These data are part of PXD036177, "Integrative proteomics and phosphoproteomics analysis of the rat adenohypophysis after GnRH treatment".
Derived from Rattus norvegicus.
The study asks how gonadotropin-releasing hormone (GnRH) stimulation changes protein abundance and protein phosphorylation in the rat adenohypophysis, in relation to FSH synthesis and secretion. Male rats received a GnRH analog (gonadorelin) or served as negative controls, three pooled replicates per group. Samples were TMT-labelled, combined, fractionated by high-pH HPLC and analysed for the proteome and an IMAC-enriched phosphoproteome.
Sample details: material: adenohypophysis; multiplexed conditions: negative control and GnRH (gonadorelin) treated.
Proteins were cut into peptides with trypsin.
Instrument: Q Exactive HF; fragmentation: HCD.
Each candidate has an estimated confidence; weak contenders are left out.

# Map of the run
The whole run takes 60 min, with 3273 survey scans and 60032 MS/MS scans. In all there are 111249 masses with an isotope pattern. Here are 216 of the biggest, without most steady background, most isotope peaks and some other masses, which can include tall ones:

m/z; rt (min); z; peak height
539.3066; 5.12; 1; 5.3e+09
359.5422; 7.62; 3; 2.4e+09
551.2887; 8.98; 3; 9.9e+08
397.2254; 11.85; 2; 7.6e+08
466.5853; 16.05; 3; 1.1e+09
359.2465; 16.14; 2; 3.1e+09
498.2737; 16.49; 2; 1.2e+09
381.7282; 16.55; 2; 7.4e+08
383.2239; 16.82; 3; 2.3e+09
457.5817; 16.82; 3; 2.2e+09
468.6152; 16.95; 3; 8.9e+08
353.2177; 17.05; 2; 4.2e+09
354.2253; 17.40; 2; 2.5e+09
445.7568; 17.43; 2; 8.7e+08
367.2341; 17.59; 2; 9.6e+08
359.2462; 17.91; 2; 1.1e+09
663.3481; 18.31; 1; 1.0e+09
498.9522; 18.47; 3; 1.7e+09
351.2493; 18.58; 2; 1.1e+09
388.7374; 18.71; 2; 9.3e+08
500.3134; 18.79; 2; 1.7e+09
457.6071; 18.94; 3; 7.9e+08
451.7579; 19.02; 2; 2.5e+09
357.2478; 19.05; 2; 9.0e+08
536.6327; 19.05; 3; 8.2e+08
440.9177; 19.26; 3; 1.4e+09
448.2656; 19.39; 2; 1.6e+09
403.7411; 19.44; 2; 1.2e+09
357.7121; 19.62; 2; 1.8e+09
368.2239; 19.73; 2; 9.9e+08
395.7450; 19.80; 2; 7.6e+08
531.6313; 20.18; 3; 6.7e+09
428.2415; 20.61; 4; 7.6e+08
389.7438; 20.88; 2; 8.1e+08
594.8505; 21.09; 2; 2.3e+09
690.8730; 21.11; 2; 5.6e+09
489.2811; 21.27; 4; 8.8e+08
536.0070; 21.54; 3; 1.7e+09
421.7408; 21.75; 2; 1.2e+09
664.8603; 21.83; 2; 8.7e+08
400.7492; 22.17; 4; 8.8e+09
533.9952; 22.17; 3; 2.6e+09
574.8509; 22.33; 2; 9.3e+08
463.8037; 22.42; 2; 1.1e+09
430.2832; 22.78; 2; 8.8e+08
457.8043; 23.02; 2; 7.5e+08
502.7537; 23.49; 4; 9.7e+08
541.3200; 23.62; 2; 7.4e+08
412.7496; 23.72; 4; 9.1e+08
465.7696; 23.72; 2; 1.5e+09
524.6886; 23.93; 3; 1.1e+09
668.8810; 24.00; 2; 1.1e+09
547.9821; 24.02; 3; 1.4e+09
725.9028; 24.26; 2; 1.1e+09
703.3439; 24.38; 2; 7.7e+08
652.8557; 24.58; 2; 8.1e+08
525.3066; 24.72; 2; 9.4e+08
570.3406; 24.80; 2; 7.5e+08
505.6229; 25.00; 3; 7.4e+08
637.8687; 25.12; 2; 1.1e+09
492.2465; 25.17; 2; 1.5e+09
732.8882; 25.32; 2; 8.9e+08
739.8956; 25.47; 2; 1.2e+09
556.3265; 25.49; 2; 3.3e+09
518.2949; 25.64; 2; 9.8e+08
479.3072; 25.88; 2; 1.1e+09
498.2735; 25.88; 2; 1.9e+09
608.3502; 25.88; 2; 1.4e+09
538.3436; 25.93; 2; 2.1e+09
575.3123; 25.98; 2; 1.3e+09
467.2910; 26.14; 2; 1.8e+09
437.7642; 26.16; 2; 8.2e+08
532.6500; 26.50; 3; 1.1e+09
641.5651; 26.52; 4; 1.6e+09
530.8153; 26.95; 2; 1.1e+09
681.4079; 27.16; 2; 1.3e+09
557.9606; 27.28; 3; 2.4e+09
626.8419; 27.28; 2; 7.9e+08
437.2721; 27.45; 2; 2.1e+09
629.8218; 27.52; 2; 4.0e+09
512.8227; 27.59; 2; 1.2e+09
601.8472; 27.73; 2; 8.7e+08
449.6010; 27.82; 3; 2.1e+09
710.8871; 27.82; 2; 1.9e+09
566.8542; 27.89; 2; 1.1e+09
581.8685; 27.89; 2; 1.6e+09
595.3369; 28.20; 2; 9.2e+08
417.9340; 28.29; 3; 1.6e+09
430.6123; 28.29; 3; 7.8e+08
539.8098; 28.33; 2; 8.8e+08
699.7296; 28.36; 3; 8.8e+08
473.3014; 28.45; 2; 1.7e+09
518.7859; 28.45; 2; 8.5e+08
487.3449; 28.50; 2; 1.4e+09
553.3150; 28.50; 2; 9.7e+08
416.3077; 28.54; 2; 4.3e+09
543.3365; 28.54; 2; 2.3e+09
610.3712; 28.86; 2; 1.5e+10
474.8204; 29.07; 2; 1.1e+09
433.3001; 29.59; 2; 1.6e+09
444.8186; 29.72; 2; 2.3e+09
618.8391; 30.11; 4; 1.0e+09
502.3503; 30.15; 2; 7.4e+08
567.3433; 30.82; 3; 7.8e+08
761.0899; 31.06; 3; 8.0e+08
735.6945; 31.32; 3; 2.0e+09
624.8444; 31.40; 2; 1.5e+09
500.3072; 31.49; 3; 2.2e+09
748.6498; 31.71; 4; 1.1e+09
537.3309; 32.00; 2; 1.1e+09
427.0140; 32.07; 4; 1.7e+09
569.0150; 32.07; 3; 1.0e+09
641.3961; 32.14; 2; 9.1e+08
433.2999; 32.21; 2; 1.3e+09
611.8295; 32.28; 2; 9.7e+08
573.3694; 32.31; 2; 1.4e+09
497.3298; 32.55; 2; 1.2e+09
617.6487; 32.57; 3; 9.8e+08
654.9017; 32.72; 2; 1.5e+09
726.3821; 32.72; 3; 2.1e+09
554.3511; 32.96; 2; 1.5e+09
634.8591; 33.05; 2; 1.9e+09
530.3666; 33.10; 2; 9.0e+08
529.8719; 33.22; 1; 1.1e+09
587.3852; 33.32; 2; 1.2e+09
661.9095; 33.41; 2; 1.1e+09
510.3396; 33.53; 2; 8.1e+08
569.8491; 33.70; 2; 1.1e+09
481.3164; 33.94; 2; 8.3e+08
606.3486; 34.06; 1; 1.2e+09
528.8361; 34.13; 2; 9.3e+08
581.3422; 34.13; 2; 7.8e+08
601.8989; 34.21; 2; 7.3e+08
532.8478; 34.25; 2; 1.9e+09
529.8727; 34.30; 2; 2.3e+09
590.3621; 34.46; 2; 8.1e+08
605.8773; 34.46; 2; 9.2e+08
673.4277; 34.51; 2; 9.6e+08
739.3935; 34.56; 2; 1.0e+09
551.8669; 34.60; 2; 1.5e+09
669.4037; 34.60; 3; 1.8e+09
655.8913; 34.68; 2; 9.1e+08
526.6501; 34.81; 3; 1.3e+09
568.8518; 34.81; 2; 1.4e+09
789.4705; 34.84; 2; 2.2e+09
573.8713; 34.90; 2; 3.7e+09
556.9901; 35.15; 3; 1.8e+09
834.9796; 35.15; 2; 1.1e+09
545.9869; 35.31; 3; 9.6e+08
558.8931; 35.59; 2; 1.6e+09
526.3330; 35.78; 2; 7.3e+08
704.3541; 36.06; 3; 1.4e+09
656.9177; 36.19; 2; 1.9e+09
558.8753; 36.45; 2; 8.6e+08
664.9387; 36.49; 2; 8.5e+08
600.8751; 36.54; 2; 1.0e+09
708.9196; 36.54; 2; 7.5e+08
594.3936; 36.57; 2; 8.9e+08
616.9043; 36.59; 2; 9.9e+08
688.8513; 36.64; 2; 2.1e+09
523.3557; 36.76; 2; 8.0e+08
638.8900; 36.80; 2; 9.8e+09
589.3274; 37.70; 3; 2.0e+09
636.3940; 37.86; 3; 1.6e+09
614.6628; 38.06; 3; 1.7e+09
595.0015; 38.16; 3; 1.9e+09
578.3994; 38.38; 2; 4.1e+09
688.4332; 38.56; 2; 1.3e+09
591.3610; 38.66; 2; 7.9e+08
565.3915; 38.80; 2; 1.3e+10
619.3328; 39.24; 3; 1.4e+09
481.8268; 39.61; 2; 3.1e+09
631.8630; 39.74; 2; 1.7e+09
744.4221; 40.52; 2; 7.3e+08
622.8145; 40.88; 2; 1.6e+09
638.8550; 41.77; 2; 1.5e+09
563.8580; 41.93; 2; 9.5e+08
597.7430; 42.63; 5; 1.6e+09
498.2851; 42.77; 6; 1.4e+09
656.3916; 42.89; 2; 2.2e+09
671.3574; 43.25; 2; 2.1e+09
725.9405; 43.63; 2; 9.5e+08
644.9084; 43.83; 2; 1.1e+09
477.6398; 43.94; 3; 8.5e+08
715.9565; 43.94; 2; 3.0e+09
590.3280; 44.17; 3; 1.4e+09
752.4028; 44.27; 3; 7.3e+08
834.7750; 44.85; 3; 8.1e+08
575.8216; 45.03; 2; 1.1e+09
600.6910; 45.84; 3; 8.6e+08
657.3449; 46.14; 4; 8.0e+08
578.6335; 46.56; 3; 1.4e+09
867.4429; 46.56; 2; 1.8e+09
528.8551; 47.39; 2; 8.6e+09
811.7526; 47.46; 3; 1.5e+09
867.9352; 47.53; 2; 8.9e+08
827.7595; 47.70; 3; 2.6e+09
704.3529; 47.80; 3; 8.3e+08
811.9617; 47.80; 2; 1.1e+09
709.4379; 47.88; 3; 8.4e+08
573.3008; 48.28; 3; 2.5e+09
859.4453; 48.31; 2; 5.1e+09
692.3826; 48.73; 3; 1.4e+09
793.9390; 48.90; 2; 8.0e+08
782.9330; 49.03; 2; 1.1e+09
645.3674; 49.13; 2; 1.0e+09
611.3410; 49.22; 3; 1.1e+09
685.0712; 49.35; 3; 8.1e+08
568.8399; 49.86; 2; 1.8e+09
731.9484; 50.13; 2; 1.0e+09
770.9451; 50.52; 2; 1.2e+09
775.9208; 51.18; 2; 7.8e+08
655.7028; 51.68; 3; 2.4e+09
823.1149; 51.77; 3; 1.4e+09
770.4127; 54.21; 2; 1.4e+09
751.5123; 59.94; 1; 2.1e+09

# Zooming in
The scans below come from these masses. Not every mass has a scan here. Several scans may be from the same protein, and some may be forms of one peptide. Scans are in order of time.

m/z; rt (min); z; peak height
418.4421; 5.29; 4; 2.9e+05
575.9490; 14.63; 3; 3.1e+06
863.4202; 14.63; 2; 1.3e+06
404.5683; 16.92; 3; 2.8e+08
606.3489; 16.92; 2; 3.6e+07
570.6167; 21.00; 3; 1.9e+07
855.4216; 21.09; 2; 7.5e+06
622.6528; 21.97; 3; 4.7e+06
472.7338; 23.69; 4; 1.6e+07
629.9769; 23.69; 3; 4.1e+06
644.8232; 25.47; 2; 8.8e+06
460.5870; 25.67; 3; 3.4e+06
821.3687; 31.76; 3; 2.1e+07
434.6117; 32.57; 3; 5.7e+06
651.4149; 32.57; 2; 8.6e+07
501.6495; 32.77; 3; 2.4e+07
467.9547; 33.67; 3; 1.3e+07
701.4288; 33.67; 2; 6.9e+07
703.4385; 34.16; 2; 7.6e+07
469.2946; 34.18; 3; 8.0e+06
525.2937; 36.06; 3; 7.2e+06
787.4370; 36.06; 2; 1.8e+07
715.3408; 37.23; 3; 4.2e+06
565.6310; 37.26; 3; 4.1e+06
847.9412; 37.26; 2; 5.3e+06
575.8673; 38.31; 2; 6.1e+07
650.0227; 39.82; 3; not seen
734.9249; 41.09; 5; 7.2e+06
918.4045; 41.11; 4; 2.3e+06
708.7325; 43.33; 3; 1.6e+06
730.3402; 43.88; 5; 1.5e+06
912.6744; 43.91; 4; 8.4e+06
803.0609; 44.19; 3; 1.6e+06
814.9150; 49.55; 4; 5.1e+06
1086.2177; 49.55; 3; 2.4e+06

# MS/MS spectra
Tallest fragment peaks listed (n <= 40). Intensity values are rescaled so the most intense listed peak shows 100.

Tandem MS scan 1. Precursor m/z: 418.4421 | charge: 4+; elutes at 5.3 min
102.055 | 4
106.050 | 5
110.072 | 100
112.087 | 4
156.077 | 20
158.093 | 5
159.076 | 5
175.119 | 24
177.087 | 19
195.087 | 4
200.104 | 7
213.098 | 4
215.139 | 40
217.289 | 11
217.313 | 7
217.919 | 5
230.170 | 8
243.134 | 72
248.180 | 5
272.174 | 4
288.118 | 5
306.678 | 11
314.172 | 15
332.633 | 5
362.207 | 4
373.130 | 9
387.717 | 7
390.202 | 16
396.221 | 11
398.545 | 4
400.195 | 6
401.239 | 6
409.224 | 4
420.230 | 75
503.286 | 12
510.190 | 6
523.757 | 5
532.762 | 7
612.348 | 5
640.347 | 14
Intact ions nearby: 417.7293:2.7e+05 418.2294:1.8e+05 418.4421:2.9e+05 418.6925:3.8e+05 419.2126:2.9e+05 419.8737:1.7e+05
Proposed sequence: (tmt)-C(cam)LHHTEGPHC(cam)GH, firm, 99%
Protein: Laminin subunit beta-2 (Lamb2, P15800)
Peak labels: 156.077 (y1); 213.098 (y2); 373.130 (y3); 510.190 (y4); 332.633 (y6++); 390.202 (b1); 503.286 (b2); 640.347 (b3); 532.762 (b7++); 195.087 (y2-H2O); 523.757 (b7-H2O++); 362.207 (a1); 612.348 (a3); 288.118 (internal TEG); 102.055 (immonium E); 110.072 (immonium H); 230.170 (tag ion)

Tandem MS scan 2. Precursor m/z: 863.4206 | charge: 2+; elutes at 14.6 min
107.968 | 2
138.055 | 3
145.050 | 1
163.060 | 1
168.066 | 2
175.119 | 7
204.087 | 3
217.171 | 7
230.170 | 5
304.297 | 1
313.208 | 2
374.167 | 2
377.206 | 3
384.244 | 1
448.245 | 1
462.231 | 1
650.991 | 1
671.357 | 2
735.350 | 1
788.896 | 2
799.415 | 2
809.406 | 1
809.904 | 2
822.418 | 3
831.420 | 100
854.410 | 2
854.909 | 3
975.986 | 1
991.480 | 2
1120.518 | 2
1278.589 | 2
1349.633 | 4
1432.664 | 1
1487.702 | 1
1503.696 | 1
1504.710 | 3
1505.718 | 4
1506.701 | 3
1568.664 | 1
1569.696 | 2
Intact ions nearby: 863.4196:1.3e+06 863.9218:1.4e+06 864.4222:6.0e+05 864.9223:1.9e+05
Proposed sequence: (tmt)-M(ox)AGTEQSLNSASER, good, 90%
Protein: Laminin subunit beta-2 (Lamb2, P15800)
Peak labels: 175.119 (y1); 462.231 (y4); 991.480 (y9); 1120.518 (y10); 1278.589 (y12); 1349.633 (y13); 377.206 (b1); 448.245 (b2); 735.350 (b5); 374.167 (y3-NH3); 384.244 (b2-CH4SO); 671.357 (b5-CH4SO); 799.415 (b6-CH4SO); 831.420 (prec-CH4SO++); 854.410 (prec-H2O++); 854.909 (prec-NH3++); 230.170 (tag ion)

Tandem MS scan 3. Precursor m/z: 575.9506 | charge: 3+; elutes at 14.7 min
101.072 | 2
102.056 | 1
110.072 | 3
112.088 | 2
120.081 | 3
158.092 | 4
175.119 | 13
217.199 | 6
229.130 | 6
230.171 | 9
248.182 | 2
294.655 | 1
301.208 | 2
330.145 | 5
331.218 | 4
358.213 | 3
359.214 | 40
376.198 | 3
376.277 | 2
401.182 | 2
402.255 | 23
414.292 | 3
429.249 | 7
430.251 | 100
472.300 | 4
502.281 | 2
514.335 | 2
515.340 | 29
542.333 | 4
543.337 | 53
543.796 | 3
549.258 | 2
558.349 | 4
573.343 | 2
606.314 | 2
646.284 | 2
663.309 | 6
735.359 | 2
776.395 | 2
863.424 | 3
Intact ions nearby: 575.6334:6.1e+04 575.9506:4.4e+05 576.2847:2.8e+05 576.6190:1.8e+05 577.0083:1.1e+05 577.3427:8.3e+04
Proposed sequence: (tmt)-M(ox)AGTEQSLNSASER, good, 90%
Protein: Laminin subunit beta-2 (Lamb2, P15800)
Peak labels: 175.119 (y1); 663.309 (y6); 776.395 (y7); 606.314 (b4); 735.359 (b5); 863.424 (b6); 158.092 (y1-NH3); 646.284 (y6-NH3); 101.072 (immonium Q); 102.056 (immonium E); 112.088 (immonium R-NH3); 230.171 (tag ion)

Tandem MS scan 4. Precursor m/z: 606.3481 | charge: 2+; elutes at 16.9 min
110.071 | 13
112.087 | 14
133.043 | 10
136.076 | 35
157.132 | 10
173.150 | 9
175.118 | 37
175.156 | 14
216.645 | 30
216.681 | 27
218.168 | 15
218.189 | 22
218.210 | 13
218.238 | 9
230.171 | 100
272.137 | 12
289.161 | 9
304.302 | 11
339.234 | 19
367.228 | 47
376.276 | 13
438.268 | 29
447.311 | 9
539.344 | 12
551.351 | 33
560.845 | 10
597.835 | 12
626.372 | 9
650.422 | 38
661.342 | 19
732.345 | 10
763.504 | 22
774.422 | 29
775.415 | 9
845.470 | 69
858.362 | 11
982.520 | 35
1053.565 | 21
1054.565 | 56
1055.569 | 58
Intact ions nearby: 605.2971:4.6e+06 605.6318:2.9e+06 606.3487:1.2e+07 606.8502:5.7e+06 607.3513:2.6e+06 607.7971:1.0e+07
Proposed sequence: (tmt)-HAIVIC(cam)NR, firm, 99%
Protein: Coatomer subunit alpha (Copa, G3V6T1)
Peak labels: 175.118 (y1); 289.161 (y2); 661.342 (y5); 774.422 (y6); 845.470 (y7); 367.228 (b1); 438.268 (b2); 551.351 (b3); 650.422 (b4); 763.504 (b5); 272.137 (y2-NH3); 339.234 (a1); 597.835 (prec-NH3++); 110.071 (immonium H); 112.087 (immonium R-NH3); 133.043 (immonium C(cam)); 230.171 (tag ion)

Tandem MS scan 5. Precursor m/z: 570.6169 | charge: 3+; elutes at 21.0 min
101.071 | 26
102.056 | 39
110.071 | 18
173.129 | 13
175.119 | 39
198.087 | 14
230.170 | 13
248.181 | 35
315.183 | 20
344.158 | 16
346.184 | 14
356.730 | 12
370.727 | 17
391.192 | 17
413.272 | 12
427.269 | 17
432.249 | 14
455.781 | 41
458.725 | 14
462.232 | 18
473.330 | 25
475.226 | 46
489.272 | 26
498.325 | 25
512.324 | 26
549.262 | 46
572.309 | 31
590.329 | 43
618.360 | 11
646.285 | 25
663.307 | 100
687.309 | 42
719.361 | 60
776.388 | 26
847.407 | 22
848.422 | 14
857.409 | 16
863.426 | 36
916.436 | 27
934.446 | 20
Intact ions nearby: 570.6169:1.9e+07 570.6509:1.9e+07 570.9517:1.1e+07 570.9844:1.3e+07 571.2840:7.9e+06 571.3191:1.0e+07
Compared with scan 2, the neutral mass is about 16.00 Da lighter. Recurring here: that scan's y1 and y4. Moved by the same mass: scan 2's b2 to 432.249, b5 to 719.361.
Proposed sequence: (tmt)-MAGTEQSLNSASER, firm, 99%
Protein: Laminin subunit beta-2 (Lamb2, P15800)
Peak labels: 175.119 (y1); 391.192 (y3); 462.232 (y4); 549.262 (y5); 663.307 (y6); 776.388 (y7); 863.426 (y8); 432.249 (b2); 489.272 (b3); 719.361 (b5); 847.407 (b6); 934.446 (b7); 646.285 (y6-NH3); 572.309 (b4-H2O); 916.436 (b7-H2O); 101.071 (immonium Q); 102.056 (immonium E); 230.170 (tag ion)

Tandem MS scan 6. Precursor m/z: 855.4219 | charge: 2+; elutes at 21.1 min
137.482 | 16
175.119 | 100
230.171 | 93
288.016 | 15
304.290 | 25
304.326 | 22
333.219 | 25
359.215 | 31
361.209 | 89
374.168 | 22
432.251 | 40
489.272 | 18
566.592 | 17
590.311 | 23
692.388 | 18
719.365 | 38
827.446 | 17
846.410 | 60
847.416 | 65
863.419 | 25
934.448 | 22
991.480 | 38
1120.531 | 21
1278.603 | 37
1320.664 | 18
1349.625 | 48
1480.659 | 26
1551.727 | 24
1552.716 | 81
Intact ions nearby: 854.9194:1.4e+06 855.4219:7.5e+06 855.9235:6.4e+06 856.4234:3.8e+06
The same neutral mass as scan 5, in a different charge state and at about the same time. Shared peaks include that scan's b2, b3, b5, b6, b7, y1 and y8.
Proposed sequence: (tmt)-MAGTEQSLNSASER, firm, 99%
Protein: Laminin subunit beta-2 (Lamb2, P15800)
Peak labels: 175.119 (y1); 863.419 (y8); 991.480 (y9); 1120.531 (y10); 1278.603 (y12); 1349.625 (y13); 361.209 (b1); 432.251 (b2); 489.272 (b3); 590.311 (b4); 719.365 (b5); 847.416 (b6); 934.448 (b7); 374.168 (y3-NH3); 333.219 (a1); 846.410 (prec-H2O++); 230.171 (tag ion)

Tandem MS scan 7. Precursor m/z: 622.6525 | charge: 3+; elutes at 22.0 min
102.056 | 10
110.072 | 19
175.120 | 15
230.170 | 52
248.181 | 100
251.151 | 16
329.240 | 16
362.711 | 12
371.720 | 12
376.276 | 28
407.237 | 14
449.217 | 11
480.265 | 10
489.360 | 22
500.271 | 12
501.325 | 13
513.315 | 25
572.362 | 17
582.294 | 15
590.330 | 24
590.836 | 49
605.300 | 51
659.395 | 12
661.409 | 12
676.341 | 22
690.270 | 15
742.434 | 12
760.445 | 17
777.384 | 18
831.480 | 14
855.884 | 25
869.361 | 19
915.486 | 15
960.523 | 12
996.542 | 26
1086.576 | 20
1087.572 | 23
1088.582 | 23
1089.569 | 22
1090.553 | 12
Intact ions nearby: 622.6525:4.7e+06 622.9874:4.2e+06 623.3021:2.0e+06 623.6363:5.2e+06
Proposed sequence: (tmt)-SLAASTAEETAGSAQSR, firm, 99%
Protein: Laminin subunit beta-2 (Lamb2, P15800)
Peak labels: 175.120 (y1); 605.300 (y6); 676.341 (y7); 777.384 (y8); 501.325 (b3); 572.362 (b4); 659.395 (b5); 760.445 (b6); 831.480 (b7); 960.523 (b8); 1089.569 (b9); 742.434 (b6-H2O); 102.056 (immonium E); 230.170 (tag ion)

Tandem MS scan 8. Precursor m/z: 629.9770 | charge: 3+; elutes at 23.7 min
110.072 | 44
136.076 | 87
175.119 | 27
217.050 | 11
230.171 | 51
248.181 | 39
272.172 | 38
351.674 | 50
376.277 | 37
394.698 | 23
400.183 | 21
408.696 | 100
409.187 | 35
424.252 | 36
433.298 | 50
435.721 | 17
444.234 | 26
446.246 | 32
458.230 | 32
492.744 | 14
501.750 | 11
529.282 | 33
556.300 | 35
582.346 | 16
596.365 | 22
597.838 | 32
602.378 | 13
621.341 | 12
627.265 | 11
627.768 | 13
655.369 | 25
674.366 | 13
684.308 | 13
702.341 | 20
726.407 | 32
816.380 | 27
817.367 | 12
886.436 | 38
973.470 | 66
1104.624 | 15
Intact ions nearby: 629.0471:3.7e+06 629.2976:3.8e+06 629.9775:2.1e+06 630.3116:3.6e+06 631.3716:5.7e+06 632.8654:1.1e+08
Proposed sequence: (tmt)-GHYN(deam)NVSC(cam)AVFHPR, firm, 98%
Protein: Coatomer subunit alpha (Copa, G3V6T1)
Peak labels: 175.119 (y1); 272.172 (y2); 556.300 (y4); 655.369 (y5); 726.407 (y6); 886.436 (y7); 973.470 (y8); 424.252 (b2); 702.341 (b4); 351.674 (b4++); 816.380 (b5); 408.696 (b5++); 458.230 (b6++); 501.750 (b7++); 400.183 (b5-NH3++); 492.744 (b7-H2O++); 110.072 (immonium H); 136.076 (immonium Y); 230.171 (tag ion)

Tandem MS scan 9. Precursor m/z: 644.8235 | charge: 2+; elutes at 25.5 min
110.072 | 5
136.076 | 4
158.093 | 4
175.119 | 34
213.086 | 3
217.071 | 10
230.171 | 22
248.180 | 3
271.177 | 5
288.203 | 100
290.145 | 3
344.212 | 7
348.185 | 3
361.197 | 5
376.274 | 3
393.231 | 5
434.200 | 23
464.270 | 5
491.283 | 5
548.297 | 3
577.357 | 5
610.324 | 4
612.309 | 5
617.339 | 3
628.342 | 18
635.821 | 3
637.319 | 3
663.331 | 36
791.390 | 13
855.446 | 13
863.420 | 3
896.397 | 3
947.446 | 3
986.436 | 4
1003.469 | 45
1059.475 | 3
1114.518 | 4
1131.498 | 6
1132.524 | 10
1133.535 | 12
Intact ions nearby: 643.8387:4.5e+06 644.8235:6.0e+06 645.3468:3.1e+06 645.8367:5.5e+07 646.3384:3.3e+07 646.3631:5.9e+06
Proposed sequence: (tmt)-YAIYDSGDR, firm, 99%
Protein: Nuclear RNA export factor 1 (Nxf1, O88984)
Peak labels: 175.119 (y1); 290.145 (y2); 434.200 (y4); 896.397 (y8); 393.231 (b1); 464.270 (b2); 577.357 (b3); 855.446 (b5); 1114.518 (b8); 158.093 (y1-NH3); 635.821 (prec-H2O++); 136.076 (immonium Y); 230.171 (tag ion)

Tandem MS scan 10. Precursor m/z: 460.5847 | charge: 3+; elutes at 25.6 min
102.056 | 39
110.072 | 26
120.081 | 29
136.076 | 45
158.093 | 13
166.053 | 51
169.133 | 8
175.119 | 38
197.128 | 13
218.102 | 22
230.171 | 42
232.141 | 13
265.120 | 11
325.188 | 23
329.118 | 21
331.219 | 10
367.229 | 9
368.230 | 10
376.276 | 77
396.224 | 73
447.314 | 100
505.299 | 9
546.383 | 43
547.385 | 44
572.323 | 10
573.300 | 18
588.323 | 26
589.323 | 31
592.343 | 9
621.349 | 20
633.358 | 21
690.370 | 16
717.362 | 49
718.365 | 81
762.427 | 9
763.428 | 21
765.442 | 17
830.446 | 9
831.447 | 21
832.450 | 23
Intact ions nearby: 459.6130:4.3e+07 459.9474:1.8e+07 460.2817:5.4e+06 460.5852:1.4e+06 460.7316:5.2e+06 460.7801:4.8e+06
Proposed sequence: (tmt)-YVEVSPATER, good, 90%
Protein: RNA-binding protein 12 (Rbm12, A0A9K3Y8G9)
Peak labels: 175.119 (y1); 573.300 (y5); 621.349 (b3); 158.093 (y1-NH3); 690.370 (prec++); 102.056 (immonium E); 136.076 (immonium Y); 230.171 (tag ion)

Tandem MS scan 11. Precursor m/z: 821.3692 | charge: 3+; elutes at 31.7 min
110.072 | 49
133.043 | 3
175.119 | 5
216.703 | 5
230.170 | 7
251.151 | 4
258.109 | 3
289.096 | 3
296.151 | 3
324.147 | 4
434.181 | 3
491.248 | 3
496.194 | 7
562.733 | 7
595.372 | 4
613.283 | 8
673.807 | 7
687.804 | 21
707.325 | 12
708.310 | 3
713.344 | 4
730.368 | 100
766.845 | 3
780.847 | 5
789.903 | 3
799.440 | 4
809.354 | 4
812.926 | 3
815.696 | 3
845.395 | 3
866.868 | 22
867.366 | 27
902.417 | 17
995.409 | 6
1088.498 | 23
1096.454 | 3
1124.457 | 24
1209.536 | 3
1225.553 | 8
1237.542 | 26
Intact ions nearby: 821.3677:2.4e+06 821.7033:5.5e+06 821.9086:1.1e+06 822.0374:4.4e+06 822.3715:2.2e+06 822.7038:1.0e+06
Proposed sequence: (tmt)-TC(cam)SEC(cam)QELHWGDPGLQC(cam)R, firm, 99%
Protein: Laminin subunit beta-2 (Lamb2, P15800)
Peak labels: 175.119 (y1); 730.368 (y6); 845.395 (y7); 902.417 (y8); 1088.498 (y9); 1225.553 (y10); 613.283 (y10++); 491.248 (b2); 707.325 (b4); 995.409 (b6); 1124.457 (b7); 1237.542 (b8); 687.804 (b9++); 780.847 (b10++); 809.354 (b11++); 866.868 (b12++); 713.344 (y6-NH3); 815.696 (prec-NH3+++); 251.151 (internal LH); 258.109 (internal QE); 289.096 (internal C(cam)Q); 296.151 (internal HW-CO); 324.147 (internal HW); 496.194 (internal HWGD); 110.072 (immonium H); 133.043 (immonium C(cam)); 230.170 (tag ion); 867.366 (b12++ 13C)

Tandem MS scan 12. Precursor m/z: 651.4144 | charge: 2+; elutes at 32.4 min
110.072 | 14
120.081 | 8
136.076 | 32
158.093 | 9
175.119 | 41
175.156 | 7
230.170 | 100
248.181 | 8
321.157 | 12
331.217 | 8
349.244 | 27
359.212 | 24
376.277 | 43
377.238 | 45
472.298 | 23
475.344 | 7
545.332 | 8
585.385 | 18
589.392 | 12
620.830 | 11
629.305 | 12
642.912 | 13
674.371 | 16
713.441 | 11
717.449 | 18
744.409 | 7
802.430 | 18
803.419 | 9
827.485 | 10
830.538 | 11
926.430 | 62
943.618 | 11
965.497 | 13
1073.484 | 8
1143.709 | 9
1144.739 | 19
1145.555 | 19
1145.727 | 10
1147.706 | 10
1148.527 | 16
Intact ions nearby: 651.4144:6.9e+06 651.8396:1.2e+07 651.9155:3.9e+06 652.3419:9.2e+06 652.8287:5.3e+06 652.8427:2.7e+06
Proposed sequence: (tmt)-ELIQNVK(tmt), firm, 99%
Protein: Laminin subunit beta-2 (Lamb2, P15800)
Peak labels: 376.277 (y1); 475.344 (y2); 589.392 (y3); 717.449 (y4); 830.538 (y5); 943.618 (y6); 359.212 (b1); 472.298 (b2); 585.385 (b3); 713.441 (b4); 827.485 (b5); 331.217 (a1); 230.170 (tag ion)
Further peaks fit a co-eluting peptide: (tmt)-FPAEQYYR/2 at m/z 651.84, with 175.119 (y1); 545.332 (b3); 629.305 (y4); 674.371 (b4); 802.430 (b5); 965.497 (b6)

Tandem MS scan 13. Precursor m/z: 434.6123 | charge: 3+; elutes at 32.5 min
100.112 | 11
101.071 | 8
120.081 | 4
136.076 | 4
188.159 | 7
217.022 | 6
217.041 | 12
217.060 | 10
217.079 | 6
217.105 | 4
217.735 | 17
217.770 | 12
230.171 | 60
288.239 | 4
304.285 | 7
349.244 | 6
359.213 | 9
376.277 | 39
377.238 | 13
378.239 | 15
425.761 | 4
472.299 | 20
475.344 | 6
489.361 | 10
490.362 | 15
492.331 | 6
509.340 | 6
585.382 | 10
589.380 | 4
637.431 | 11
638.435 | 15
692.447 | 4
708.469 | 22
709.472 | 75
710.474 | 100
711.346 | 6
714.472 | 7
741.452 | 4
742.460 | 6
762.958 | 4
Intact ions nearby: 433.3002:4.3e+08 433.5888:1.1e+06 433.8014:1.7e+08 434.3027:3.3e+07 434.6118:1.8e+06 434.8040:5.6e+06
Same neutral mass as scan 12, in a different charge state and at about the same time. The peaks in common include scan 12's b1, b2, b3, y1 and y2.
Proposed sequence: (tmt)-ELIQNVK(tmt), good, 90%
Protein: Laminin subunit beta-2 (Lamb2, P15800)
Peak labels: 376.277 (y1); 475.344 (y2); 359.213 (b1); 472.299 (b2); 585.382 (b3); 101.071 (immonium Q); 230.171 (tag ion)

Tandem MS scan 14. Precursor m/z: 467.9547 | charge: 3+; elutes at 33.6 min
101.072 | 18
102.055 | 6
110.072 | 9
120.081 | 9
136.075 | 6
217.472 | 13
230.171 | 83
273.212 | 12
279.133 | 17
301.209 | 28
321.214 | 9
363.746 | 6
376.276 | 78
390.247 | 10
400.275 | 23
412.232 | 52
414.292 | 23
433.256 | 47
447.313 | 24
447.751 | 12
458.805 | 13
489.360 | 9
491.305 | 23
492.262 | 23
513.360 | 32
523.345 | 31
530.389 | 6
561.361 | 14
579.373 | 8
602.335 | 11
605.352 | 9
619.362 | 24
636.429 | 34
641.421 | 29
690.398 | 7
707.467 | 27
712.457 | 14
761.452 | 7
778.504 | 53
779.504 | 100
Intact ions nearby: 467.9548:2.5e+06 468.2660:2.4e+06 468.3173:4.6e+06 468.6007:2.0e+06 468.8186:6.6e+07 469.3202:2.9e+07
Proposed sequence: (tmt)-GLLQAAQDK(tmt), firm, 99%
Protein: Laminin subunit beta-2 (Lamb2, P15800)
Peak labels: 376.276 (y1); 491.305 (y2); 619.362 (y3); 690.398 (y4); 400.275 (b2); 513.360 (b3); 641.421 (b4); 712.457 (b5); 602.335 (y3-NH3); 101.072 (immonium Q); 230.171 (tag ion)

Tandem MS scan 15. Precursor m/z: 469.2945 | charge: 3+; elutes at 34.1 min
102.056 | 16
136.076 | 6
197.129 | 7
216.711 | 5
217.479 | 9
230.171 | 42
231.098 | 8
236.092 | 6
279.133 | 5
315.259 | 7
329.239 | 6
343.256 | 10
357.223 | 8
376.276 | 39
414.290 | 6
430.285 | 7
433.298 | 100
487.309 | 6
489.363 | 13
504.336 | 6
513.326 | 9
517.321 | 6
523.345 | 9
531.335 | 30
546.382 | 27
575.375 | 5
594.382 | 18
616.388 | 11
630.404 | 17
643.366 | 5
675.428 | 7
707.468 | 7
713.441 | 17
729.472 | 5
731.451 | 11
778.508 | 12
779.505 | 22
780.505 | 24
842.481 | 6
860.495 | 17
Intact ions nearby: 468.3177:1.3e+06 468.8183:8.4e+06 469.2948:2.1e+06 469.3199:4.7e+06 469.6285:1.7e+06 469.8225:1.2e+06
Proposed sequence: (tmt)-VTTVTEIGK(tmt), firm, 99%
Protein: Coatomer subunit alpha (Copa, G3V6T1)
Peak labels: 376.276 (y1); 433.298 (y2); 546.382 (y3); 675.428 (y4); 329.239 (b1); 430.285 (b2); 531.335 (b3); 630.404 (b4); 731.451 (b5); 860.495 (b6); 513.326 (b3-H2O); 713.441 (b5-H2O); 842.481 (b6-H2O); 231.098 (internal TE); 102.056 (immonium E); 230.171 (tag ion)

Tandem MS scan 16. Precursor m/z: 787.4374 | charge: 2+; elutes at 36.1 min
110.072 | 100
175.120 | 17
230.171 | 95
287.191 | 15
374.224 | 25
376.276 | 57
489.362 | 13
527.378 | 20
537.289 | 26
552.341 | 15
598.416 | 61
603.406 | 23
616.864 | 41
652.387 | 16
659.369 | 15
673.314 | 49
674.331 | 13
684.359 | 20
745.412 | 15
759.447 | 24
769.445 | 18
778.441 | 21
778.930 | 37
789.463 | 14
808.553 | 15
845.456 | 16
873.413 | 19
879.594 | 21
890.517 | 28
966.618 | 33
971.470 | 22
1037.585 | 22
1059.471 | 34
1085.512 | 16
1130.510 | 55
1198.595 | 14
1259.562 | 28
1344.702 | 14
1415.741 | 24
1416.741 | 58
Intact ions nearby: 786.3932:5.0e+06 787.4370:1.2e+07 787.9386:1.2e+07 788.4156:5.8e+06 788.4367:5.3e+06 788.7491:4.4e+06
Proposed sequence: (tmt)-GSYFGTENLK(tmt), firm, 99%
Protein: Nuclear RNA export factor 1 (Nxf1, O88984)
Peak labels: 376.276 (y1); 489.362 (y2); 603.406 (y3); 890.517 (y6); 1037.585 (y7); 287.191 (b1); 374.224 (b2); 537.289 (b3); 684.359 (b4); 971.470 (b7); 1085.512 (b8); 1198.595 (b9); 778.441 (prec-H2O++); 778.930 (prec-NH3++); 230.171 (tag ion)
Further peaks fit a co-eluting peptide: (tmt)-ALLAPLASHEAGEAEPGSQER/3 at m/z 788.08, with 175.120 (y1); 527.378 (b3); 598.416 (b4); 808.553 (b6); 873.413 (y8); 879.594 (b7); 966.618 (b8); 1059.471 (y10); 1130.510 (y11)

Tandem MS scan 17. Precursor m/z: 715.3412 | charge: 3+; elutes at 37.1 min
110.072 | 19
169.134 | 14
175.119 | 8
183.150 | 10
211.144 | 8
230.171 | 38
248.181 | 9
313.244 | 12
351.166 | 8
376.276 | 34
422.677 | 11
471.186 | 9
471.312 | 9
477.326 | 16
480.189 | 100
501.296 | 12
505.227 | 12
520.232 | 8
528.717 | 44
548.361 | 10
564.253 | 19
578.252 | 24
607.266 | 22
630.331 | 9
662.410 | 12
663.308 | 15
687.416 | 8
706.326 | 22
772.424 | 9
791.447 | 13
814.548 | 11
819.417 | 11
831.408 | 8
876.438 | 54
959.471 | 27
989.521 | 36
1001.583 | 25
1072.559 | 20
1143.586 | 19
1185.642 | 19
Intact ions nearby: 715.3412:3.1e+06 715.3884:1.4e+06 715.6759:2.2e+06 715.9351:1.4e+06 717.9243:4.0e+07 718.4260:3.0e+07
Proposed sequence: (tmt)-C(cam)DSHDDPVLGLVSGQC(cam)R, firm, 99%
Protein: Laminin subunit beta-2 (Lamb2, P15800)
Peak labels: 175.119 (y1); 520.232 (y4); 607.266 (y5); 706.326 (y6); 819.417 (y7); 876.438 (y8); 989.521 (y9); 1185.642 (y11); 505.227 (b2); 422.677 (b5++); 480.189 (b6++); 528.717 (b7++); 578.252 (b8++); 663.308 (b10++); 471.186 (b6-H2O++); 110.072 (immonium H); 230.171 (tag ion)
Further peaks fit a co-eluting peptide: (tmt)-QNTEEAGLAPLENATK(tmt)/3 at m/z 715.39, with 376.276 (y1); 477.326 (y2); 548.361 (y3); 791.447 (y5); 831.408 (b5); 959.471 (b7); 1001.583 (y7); 1143.586 (b9)

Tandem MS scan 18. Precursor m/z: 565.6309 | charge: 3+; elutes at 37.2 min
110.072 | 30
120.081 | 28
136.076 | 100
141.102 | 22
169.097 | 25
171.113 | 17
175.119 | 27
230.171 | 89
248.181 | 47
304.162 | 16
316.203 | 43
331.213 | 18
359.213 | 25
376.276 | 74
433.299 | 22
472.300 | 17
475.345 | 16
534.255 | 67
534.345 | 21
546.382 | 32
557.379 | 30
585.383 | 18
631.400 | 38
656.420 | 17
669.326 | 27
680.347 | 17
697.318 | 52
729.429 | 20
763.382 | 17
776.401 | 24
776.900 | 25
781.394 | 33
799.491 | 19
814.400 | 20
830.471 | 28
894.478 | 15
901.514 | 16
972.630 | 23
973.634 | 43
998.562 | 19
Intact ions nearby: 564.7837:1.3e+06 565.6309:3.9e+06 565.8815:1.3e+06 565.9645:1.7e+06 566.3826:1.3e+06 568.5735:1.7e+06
Proposed sequence: (tmt)-GSC(cam)YPATGDLLVGR, firm, 99%
Protein: Laminin subunit beta-2 (Lamb2, P15800)
Peak labels: 175.119 (y1); 331.213 (y3); 557.379 (y5); 729.429 (y7); 830.471 (y8); 901.514 (y9); 998.562 (y10); 534.255 (b3); 697.318 (b4); 669.326 (a4); 136.076 (immonium Y); 230.171 (tag ion)

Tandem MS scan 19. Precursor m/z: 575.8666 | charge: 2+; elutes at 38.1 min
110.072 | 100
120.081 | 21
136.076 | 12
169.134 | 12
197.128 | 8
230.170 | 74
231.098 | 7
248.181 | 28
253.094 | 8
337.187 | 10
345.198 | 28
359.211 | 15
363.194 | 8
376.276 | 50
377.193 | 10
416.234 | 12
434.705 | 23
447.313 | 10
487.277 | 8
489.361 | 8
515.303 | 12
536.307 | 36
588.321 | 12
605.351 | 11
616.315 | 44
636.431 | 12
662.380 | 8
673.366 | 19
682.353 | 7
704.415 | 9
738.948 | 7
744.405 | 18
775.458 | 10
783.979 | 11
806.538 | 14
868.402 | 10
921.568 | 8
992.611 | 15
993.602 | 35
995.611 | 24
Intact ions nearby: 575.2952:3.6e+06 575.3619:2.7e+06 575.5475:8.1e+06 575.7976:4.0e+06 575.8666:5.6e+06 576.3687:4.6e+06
Proposed sequence: not identified

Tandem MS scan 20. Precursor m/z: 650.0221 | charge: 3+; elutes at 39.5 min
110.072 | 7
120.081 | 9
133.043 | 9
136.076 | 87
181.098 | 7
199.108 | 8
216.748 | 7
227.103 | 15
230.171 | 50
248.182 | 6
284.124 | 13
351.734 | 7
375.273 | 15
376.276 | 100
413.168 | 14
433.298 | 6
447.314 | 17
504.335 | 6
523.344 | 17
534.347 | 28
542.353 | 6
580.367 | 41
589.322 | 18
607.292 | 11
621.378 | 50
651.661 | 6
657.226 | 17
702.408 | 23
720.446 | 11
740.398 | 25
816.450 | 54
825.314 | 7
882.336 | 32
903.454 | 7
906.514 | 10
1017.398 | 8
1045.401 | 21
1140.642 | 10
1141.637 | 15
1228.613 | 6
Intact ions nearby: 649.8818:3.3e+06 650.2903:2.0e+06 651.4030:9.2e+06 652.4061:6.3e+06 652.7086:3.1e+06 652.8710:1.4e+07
Proposed sequence: (tmt)-EMVLNPEGEVSSAK(tmt), firm, 99%
Protein: RNA-binding protein 12 (Rbm12, A0A9K3Y8G9)
Peak labels: 376.276 (y1); 447.314 (y2); 534.347 (y3); 621.378 (y4); 720.446 (y5); 906.514 (y7); 589.322 (b3); 702.408 (b4); 816.450 (b5); 1228.613 (b9); 284.124 (internal PEG); 413.168 (internal PEGE); 230.171 (tag ion)

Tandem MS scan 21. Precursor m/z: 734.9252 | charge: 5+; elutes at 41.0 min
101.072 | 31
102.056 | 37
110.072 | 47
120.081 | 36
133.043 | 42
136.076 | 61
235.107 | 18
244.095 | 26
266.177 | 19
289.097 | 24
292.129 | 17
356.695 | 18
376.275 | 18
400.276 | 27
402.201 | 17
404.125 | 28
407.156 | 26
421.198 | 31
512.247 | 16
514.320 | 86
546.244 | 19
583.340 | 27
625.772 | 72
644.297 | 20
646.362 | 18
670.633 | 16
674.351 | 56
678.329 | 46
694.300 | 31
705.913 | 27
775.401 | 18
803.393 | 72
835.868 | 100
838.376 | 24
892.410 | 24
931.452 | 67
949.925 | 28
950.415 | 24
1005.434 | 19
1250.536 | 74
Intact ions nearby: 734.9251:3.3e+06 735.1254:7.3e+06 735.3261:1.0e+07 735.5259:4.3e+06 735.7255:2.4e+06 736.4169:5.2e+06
Proposed sequence: (tmt)-GLNC(cam)EQC(cam)QDFYQDLPWHPAEDGHTHAC(cam)R, good, 90%
Protein: Laminin subunit beta-2 (Lamb2, P15800)
Peak labels: 644.297 (y5); 838.376 (y7); 1250.536 (y11); 625.772 (y11++); 694.300 (y12++); 835.868 (y14++); 892.410 (y15++); 949.925 (y16++); 400.276 (b2); 514.320 (b3); 674.351 (b4); 803.393 (b5); 931.452 (b6); 1005.434 (y17-NH3++); 775.401 (a5); 244.095 (internal QD); 289.097 (internal QC(cam)); 292.129 (internal YQ); 404.125 (internal NC(cam)E); 407.156 (internal YQD); 421.198 (internal PWH); 101.072 (immonium Q); 102.056 (immonium E); 110.072 (immonium H); 120.081 (immonium F); 133.043 (immonium C(cam)); 136.076 (immonium Y)

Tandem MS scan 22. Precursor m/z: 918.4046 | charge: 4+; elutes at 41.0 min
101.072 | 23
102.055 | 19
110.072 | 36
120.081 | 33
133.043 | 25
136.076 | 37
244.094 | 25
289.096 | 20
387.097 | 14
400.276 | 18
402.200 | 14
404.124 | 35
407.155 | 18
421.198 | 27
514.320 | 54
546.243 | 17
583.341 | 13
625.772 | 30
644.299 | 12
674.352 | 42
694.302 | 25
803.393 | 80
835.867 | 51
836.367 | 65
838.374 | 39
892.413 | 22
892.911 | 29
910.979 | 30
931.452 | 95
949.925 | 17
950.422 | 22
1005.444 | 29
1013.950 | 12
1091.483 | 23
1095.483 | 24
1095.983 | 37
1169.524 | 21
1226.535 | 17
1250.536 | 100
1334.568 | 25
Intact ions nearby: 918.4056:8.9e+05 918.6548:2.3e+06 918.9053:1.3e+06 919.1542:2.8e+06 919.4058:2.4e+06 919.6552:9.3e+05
Same neutral mass as scan 21, at another charge and at about the same time. Recurring here: that scan's y5, y7, y11, y11++, y12++, y14++, y15++ and y16++.
Proposed sequence: (tmt)-GLNC(cam)EQC(cam)QDFYQDLPWHPAEDGHTHAC(cam)R, firm, 99%
Protein: Laminin subunit beta-2 (Lamb2, P15800)
Peak labels: 644.299 (y5); 838.374 (y7); 1250.536 (y11); 625.772 (y11++); 694.302 (y12++); 835.867 (y14++); 892.413 (y15++); 949.925 (y16++); 1013.950 (y17++); 1095.483 (y18++); 1226.535 (y20++); 400.276 (b2); 514.320 (b3); 674.352 (b4); 803.393 (b5); 931.452 (b6); 1091.483 (b7); 1334.568 (b9); 1005.444 (y17-NH3++); 244.094 (internal QD); 289.096 (internal QC(cam)); 404.124 (internal NC(cam)E); 407.155 (internal YQD); 421.198 (internal PWH); 101.072 (immonium Q); 102.055 (immonium E); 110.072 (immonium H); 120.081 (immonium F); 133.043 (immonium C(cam)); 136.076 (immonium Y); 836.367 (y14++ 13C); 892.911 (y15++ 13C); 950.422 (y16++ 13C); 1095.983 (y18++ 13C)

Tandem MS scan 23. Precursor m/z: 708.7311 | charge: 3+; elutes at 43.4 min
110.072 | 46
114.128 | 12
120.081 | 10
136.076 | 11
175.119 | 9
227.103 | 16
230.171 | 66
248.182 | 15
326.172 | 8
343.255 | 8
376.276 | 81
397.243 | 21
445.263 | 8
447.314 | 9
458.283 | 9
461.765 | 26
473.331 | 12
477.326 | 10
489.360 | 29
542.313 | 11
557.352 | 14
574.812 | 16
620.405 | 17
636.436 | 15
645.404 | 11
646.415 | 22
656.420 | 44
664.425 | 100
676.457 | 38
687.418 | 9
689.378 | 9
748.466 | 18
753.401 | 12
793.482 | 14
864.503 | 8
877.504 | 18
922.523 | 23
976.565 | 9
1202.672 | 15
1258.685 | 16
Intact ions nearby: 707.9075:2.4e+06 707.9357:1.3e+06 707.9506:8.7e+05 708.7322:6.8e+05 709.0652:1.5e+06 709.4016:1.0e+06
Proposed sequence: (tmt)-VEVVHEPEVEQMLK(tmt), firm, 99%
Protein: Stonin-1 (Ston1, F1MAC6)
Peak labels: 376.276 (y1); 489.360 (y2); 620.405 (y3); 748.466 (y4); 877.504 (y5); 976.565 (y6); 1202.672 (y8); 458.283 (b2); 557.352 (b3); 656.420 (b4); 793.482 (b5); 397.243 (b5++); 922.523 (b6); 461.765 (b6++); 574.812 (b8++); 227.103 (internal EP); 326.172 (internal PEV); 110.072 (immonium H); 230.171 (tag ion)

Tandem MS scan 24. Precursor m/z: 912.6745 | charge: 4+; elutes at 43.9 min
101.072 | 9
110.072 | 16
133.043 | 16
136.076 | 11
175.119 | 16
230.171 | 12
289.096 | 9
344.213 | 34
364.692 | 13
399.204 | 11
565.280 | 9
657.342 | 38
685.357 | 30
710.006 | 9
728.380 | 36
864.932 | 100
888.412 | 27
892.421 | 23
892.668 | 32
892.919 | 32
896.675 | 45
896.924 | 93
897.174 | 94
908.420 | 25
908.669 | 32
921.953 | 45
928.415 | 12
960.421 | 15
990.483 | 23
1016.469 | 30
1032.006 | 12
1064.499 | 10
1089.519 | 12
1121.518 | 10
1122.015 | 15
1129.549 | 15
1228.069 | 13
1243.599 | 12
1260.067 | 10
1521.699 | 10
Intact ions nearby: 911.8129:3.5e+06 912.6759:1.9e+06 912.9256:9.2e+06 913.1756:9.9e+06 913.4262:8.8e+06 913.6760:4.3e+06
Proposed sequence: (tmt)-NPTDAC(cam)QLNYDM(ox)HNPFDIC(cam)AASYRPIYR, firm, 99%
Protein: Coatomer subunit alpha (Copa, G3V6T1)
Peak labels: 175.119 (y1); 685.357 (y11++); 864.932 (y14++); 921.953 (y15++); 990.483 (y16++); 1121.518 (y18++); 1260.067 (y20++); 344.213 (b1); 657.342 (b4); 728.380 (b5); 888.412 (b6); 1016.469 (b7); 1129.549 (b8); 1243.599 (b9); 1521.699 (b11); 960.421 (b14++); 1089.519 (y18-CH4SO++); 1228.069 (y20-CH4SO++); 896.675 (prec-CH4SO++++); 908.420 (prec-NH3++++); 289.096 (internal C(cam)Q); 101.072 (immonium Q); 110.072 (immonium H); 133.043 (immonium C(cam)); 136.076 (immonium Y); 230.171 (tag ion); 896.924 (prec-CH4SO++++ 13C); 897.174 (prec-CH4SO++++ 13C2); 908.669 (prec-NH3++++ 13C); 1122.015 (y18++ 13C)

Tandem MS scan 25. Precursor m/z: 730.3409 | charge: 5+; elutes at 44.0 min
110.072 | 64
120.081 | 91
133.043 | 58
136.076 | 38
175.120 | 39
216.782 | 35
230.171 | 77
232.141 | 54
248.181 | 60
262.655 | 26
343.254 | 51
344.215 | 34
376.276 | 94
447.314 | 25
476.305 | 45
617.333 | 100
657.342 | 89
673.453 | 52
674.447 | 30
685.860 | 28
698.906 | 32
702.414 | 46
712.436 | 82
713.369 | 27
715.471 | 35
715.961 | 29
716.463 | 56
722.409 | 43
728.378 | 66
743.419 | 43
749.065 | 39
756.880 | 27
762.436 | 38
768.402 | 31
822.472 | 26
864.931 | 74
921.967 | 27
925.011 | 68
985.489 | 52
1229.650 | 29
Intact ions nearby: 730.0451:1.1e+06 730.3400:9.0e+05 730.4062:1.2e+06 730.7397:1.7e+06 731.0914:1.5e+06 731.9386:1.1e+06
Same neutral mass as scan 24, at another charge and at about the same time. Shared peaks include that scan's b1, b4, b5, y1, y14++ and y15++.
Proposed sequence: (tmt)-NPTDAC(cam)QLNYDM(ox)HNPFDIC(cam)AASYRPIYR, tentative, 60%
Protein: Coatomer subunit alpha (Copa, G3V6T1), if the peptide is right
Peak labels: 175.120 (y1); 864.931 (y14++); 921.967 (y15++); 344.215 (b1); 657.342 (b4); 728.378 (b5); 110.072 (immonium H); 120.081 (immonium F); 133.043 (immonium C(cam)); 136.076 (immonium Y); 230.171 (tag ion)

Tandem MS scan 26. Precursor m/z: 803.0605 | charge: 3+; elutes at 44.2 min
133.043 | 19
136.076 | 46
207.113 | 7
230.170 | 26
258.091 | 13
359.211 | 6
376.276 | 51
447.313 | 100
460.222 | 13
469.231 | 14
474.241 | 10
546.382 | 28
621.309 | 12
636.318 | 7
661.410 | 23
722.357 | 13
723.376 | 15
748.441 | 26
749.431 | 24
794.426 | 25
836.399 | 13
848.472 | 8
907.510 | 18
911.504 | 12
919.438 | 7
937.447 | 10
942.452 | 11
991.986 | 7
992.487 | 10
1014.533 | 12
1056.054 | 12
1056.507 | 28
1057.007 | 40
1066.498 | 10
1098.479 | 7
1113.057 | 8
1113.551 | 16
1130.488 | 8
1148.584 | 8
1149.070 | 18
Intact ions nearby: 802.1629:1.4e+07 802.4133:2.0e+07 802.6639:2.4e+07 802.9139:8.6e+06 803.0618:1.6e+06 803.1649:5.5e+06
Proposed sequence: (tmt)-TTYQALPC(cam)LPSM(ox)YSYPNR, good, 90%
Protein: Coatomer subunit alpha (Copa, G3V6T1)
Peak labels: 636.318 (y5); 1130.488 (y9); 723.376 (b4); 794.426 (b5); 907.510 (b6); 1066.498 (y9-CH4SO); 133.043 (immonium C(cam)); 136.076 (immonium Y); 230.170 (tag ion)
Further peaks fit a co-eluting peptide: (tmt)-DEFTNTC(cam)PSDK(tmt)EVEIAYSDVAK(tmt)/4 at m/z 802.16, with 376.276 (y1); 447.313 (y2); 474.241 (b2); 546.382 (y3); 621.309 (b3); 661.410 (y4); 722.357 (b4); 748.441 (y5); 836.399 (b5); 911.504 (y6); 937.447 (b6)

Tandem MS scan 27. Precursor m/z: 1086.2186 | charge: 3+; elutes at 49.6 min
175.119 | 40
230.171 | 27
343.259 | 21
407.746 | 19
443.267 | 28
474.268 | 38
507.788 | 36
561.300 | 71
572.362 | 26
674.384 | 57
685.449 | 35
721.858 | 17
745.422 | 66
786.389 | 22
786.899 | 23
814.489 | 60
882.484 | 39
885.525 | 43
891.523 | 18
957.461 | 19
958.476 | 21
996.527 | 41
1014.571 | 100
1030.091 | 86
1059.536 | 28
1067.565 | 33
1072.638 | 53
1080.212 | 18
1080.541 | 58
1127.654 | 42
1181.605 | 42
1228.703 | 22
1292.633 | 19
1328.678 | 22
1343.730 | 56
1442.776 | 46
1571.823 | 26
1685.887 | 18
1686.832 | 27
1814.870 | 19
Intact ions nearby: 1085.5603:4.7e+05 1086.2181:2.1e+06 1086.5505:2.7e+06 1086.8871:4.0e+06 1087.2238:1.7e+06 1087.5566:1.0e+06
Proposed sequence: (tmt)-LTQLEAELTDVQDENFNANHALSGLER, firm, 99%
Protein: Laminin subunit beta-2 (Lamb2, P15800)
Peak labels: 175.119 (y1); 474.268 (y4); 561.300 (y5); 674.384 (y6); 745.422 (y7); 882.484 (y8); 996.527 (y9); 1067.565 (y10); 1181.605 (y11); 1328.678 (y12); 721.858 (y13++); 786.389 (y14++); 957.461 (y17++); 343.259 (b1); 572.362 (b3); 685.449 (b4); 814.489 (b5); 885.525 (b6); 1014.571 (b7); 1127.654 (b8); 1228.703 (b9); 1343.730 (b10); 1685.887 (b13); 1080.212 (prec-H2O+++); 1080.541 (prec-NH3+++); 230.171 (tag ion)

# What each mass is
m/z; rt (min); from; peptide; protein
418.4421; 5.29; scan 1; (tmt)-C(cam)LHHTEGPHC(cam)GH; Lamb2
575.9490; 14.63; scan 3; (tmt)-M(ox)AGTEQSLNSASER; Lamb2
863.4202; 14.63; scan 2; (tmt)-M(ox)AGTEQSLNSASER; Lamb2
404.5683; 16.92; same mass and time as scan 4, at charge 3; (tmt)-HAIVIC(cam)NR; Copa
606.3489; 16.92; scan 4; (tmt)-HAIVIC(cam)NR; Copa
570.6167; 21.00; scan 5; (tmt)-MAGTEQSLNSASER; Lamb2
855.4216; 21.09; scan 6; (tmt)-MAGTEQSLNSASER; Lamb2
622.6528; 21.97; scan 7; (tmt)-SLAASTAEETAGSAQSR; Lamb2
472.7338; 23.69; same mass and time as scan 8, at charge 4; (tmt)-GHYN(deam)NVSC(cam)AVFHPR; Copa
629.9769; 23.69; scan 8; (tmt)-GHYN(deam)NVSC(cam)AVFHPR; Copa
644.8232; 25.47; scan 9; (tmt)-YAIYDSGDR; Nxf1
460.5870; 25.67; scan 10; (tmt)-YVEVSPATER; Rbm12
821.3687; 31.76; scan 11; (tmt)-TC(cam)SEC(cam)QELHWGDPGLQC(cam)R; Lamb2
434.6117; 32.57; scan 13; (tmt)-ELIQNVK(tmt); Lamb2
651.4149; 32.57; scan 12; (tmt)-ELIQNVK(tmt); Lamb2
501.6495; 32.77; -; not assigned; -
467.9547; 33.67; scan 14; (tmt)-GLLQAAQDK(tmt); Lamb2
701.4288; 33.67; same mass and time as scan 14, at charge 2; (tmt)-GLLQAAQDK(tmt); Lamb2
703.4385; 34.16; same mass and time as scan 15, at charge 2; (tmt)-VTTVTEIGK(tmt); Copa
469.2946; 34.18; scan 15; (tmt)-VTTVTEIGK(tmt); Copa
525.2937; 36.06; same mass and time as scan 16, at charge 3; (tmt)-GSYFGTENLK(tmt); Nxf1
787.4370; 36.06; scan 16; (tmt)-GSYFGTENLK(tmt); Nxf1
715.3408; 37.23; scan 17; (tmt)-C(cam)DSHDDPVLGLVSGQC(cam)R; Lamb2
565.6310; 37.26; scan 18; (tmt)-GSC(cam)YPATGDLLVGR; Lamb2
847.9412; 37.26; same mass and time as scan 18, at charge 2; (tmt)-GSC(cam)YPATGDLLVGR; Lamb2
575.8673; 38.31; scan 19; not assigned; -
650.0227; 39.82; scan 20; (tmt)-EMVLNPEGEVSSAK(tmt); Rbm12
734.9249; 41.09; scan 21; (tmt)-GLNC(cam)EQC(cam)QDFYQDLPWHPAEDGHTHAC(cam)R; Lamb2
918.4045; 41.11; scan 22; (tmt)-GLNC(cam)EQC(cam)QDFYQDLPWHPAEDGHTHAC(cam)R; Lamb2
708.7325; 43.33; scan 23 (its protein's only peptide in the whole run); (tmt)-VEVVHEPEVEQMLK(tmt); Ston1 (rests on one peptide)
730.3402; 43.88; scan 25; (tmt)-NPTDAC(cam)QLNYDM(ox)HNPFDIC(cam)AASYRPIYR (uncertain); Copa, if the peptide is right
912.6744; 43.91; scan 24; (tmt)-NPTDAC(cam)QLNYDM(ox)HNPFDIC(cam)AASYRPIYR; Copa
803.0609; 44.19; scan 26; (tmt)-TTYQALPC(cam)LPSM(ox)YSYPNR; Copa
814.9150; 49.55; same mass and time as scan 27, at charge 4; (tmt)-LTQLEAELTDVQDENFNANHALSGLER; Lamb2
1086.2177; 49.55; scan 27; (tmt)-LTQLEAELTDVQDENFNANHALSGLER; Lamb2

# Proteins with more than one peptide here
- Scans 1, 2, 3, 5, 6, 7, 11, 12, 13, 14, 17, 18, 21, 22 and 27: 10 peptides of Laminin subunit beta-2 (Lamb2, P15800). These scans cover residues 48-61, 321-348, 426-442, 1013-1024, 1127-1144, 1279-1305, 1517-1523, 1649-1662, 1681-1697 and 1743-1751 of its 1801 residues.
- Scans 4, 8, 15, 24 and 26: 5 peptides of Coatomer subunit alpha (Copa, G3V6T1). These scans cover residues 250-263, 512-519, 971-988, 1154-1181 and 1206-1214 of its 1227 residues. Scan 25 may belong here too.
- Scans 9 and 16: 2 peptides of Nuclear RNA export factor 1 (Nxf1, O88984). These scans cover residues 374-383 and 394-402 of its 618 residues.
- Scans 10 and 20: 2 peptides of RNA-binding protein 12 (Rbm12, A0A9K3Y8G9). These scans cover residues 371-380 and 530-543 of its 1032 residues.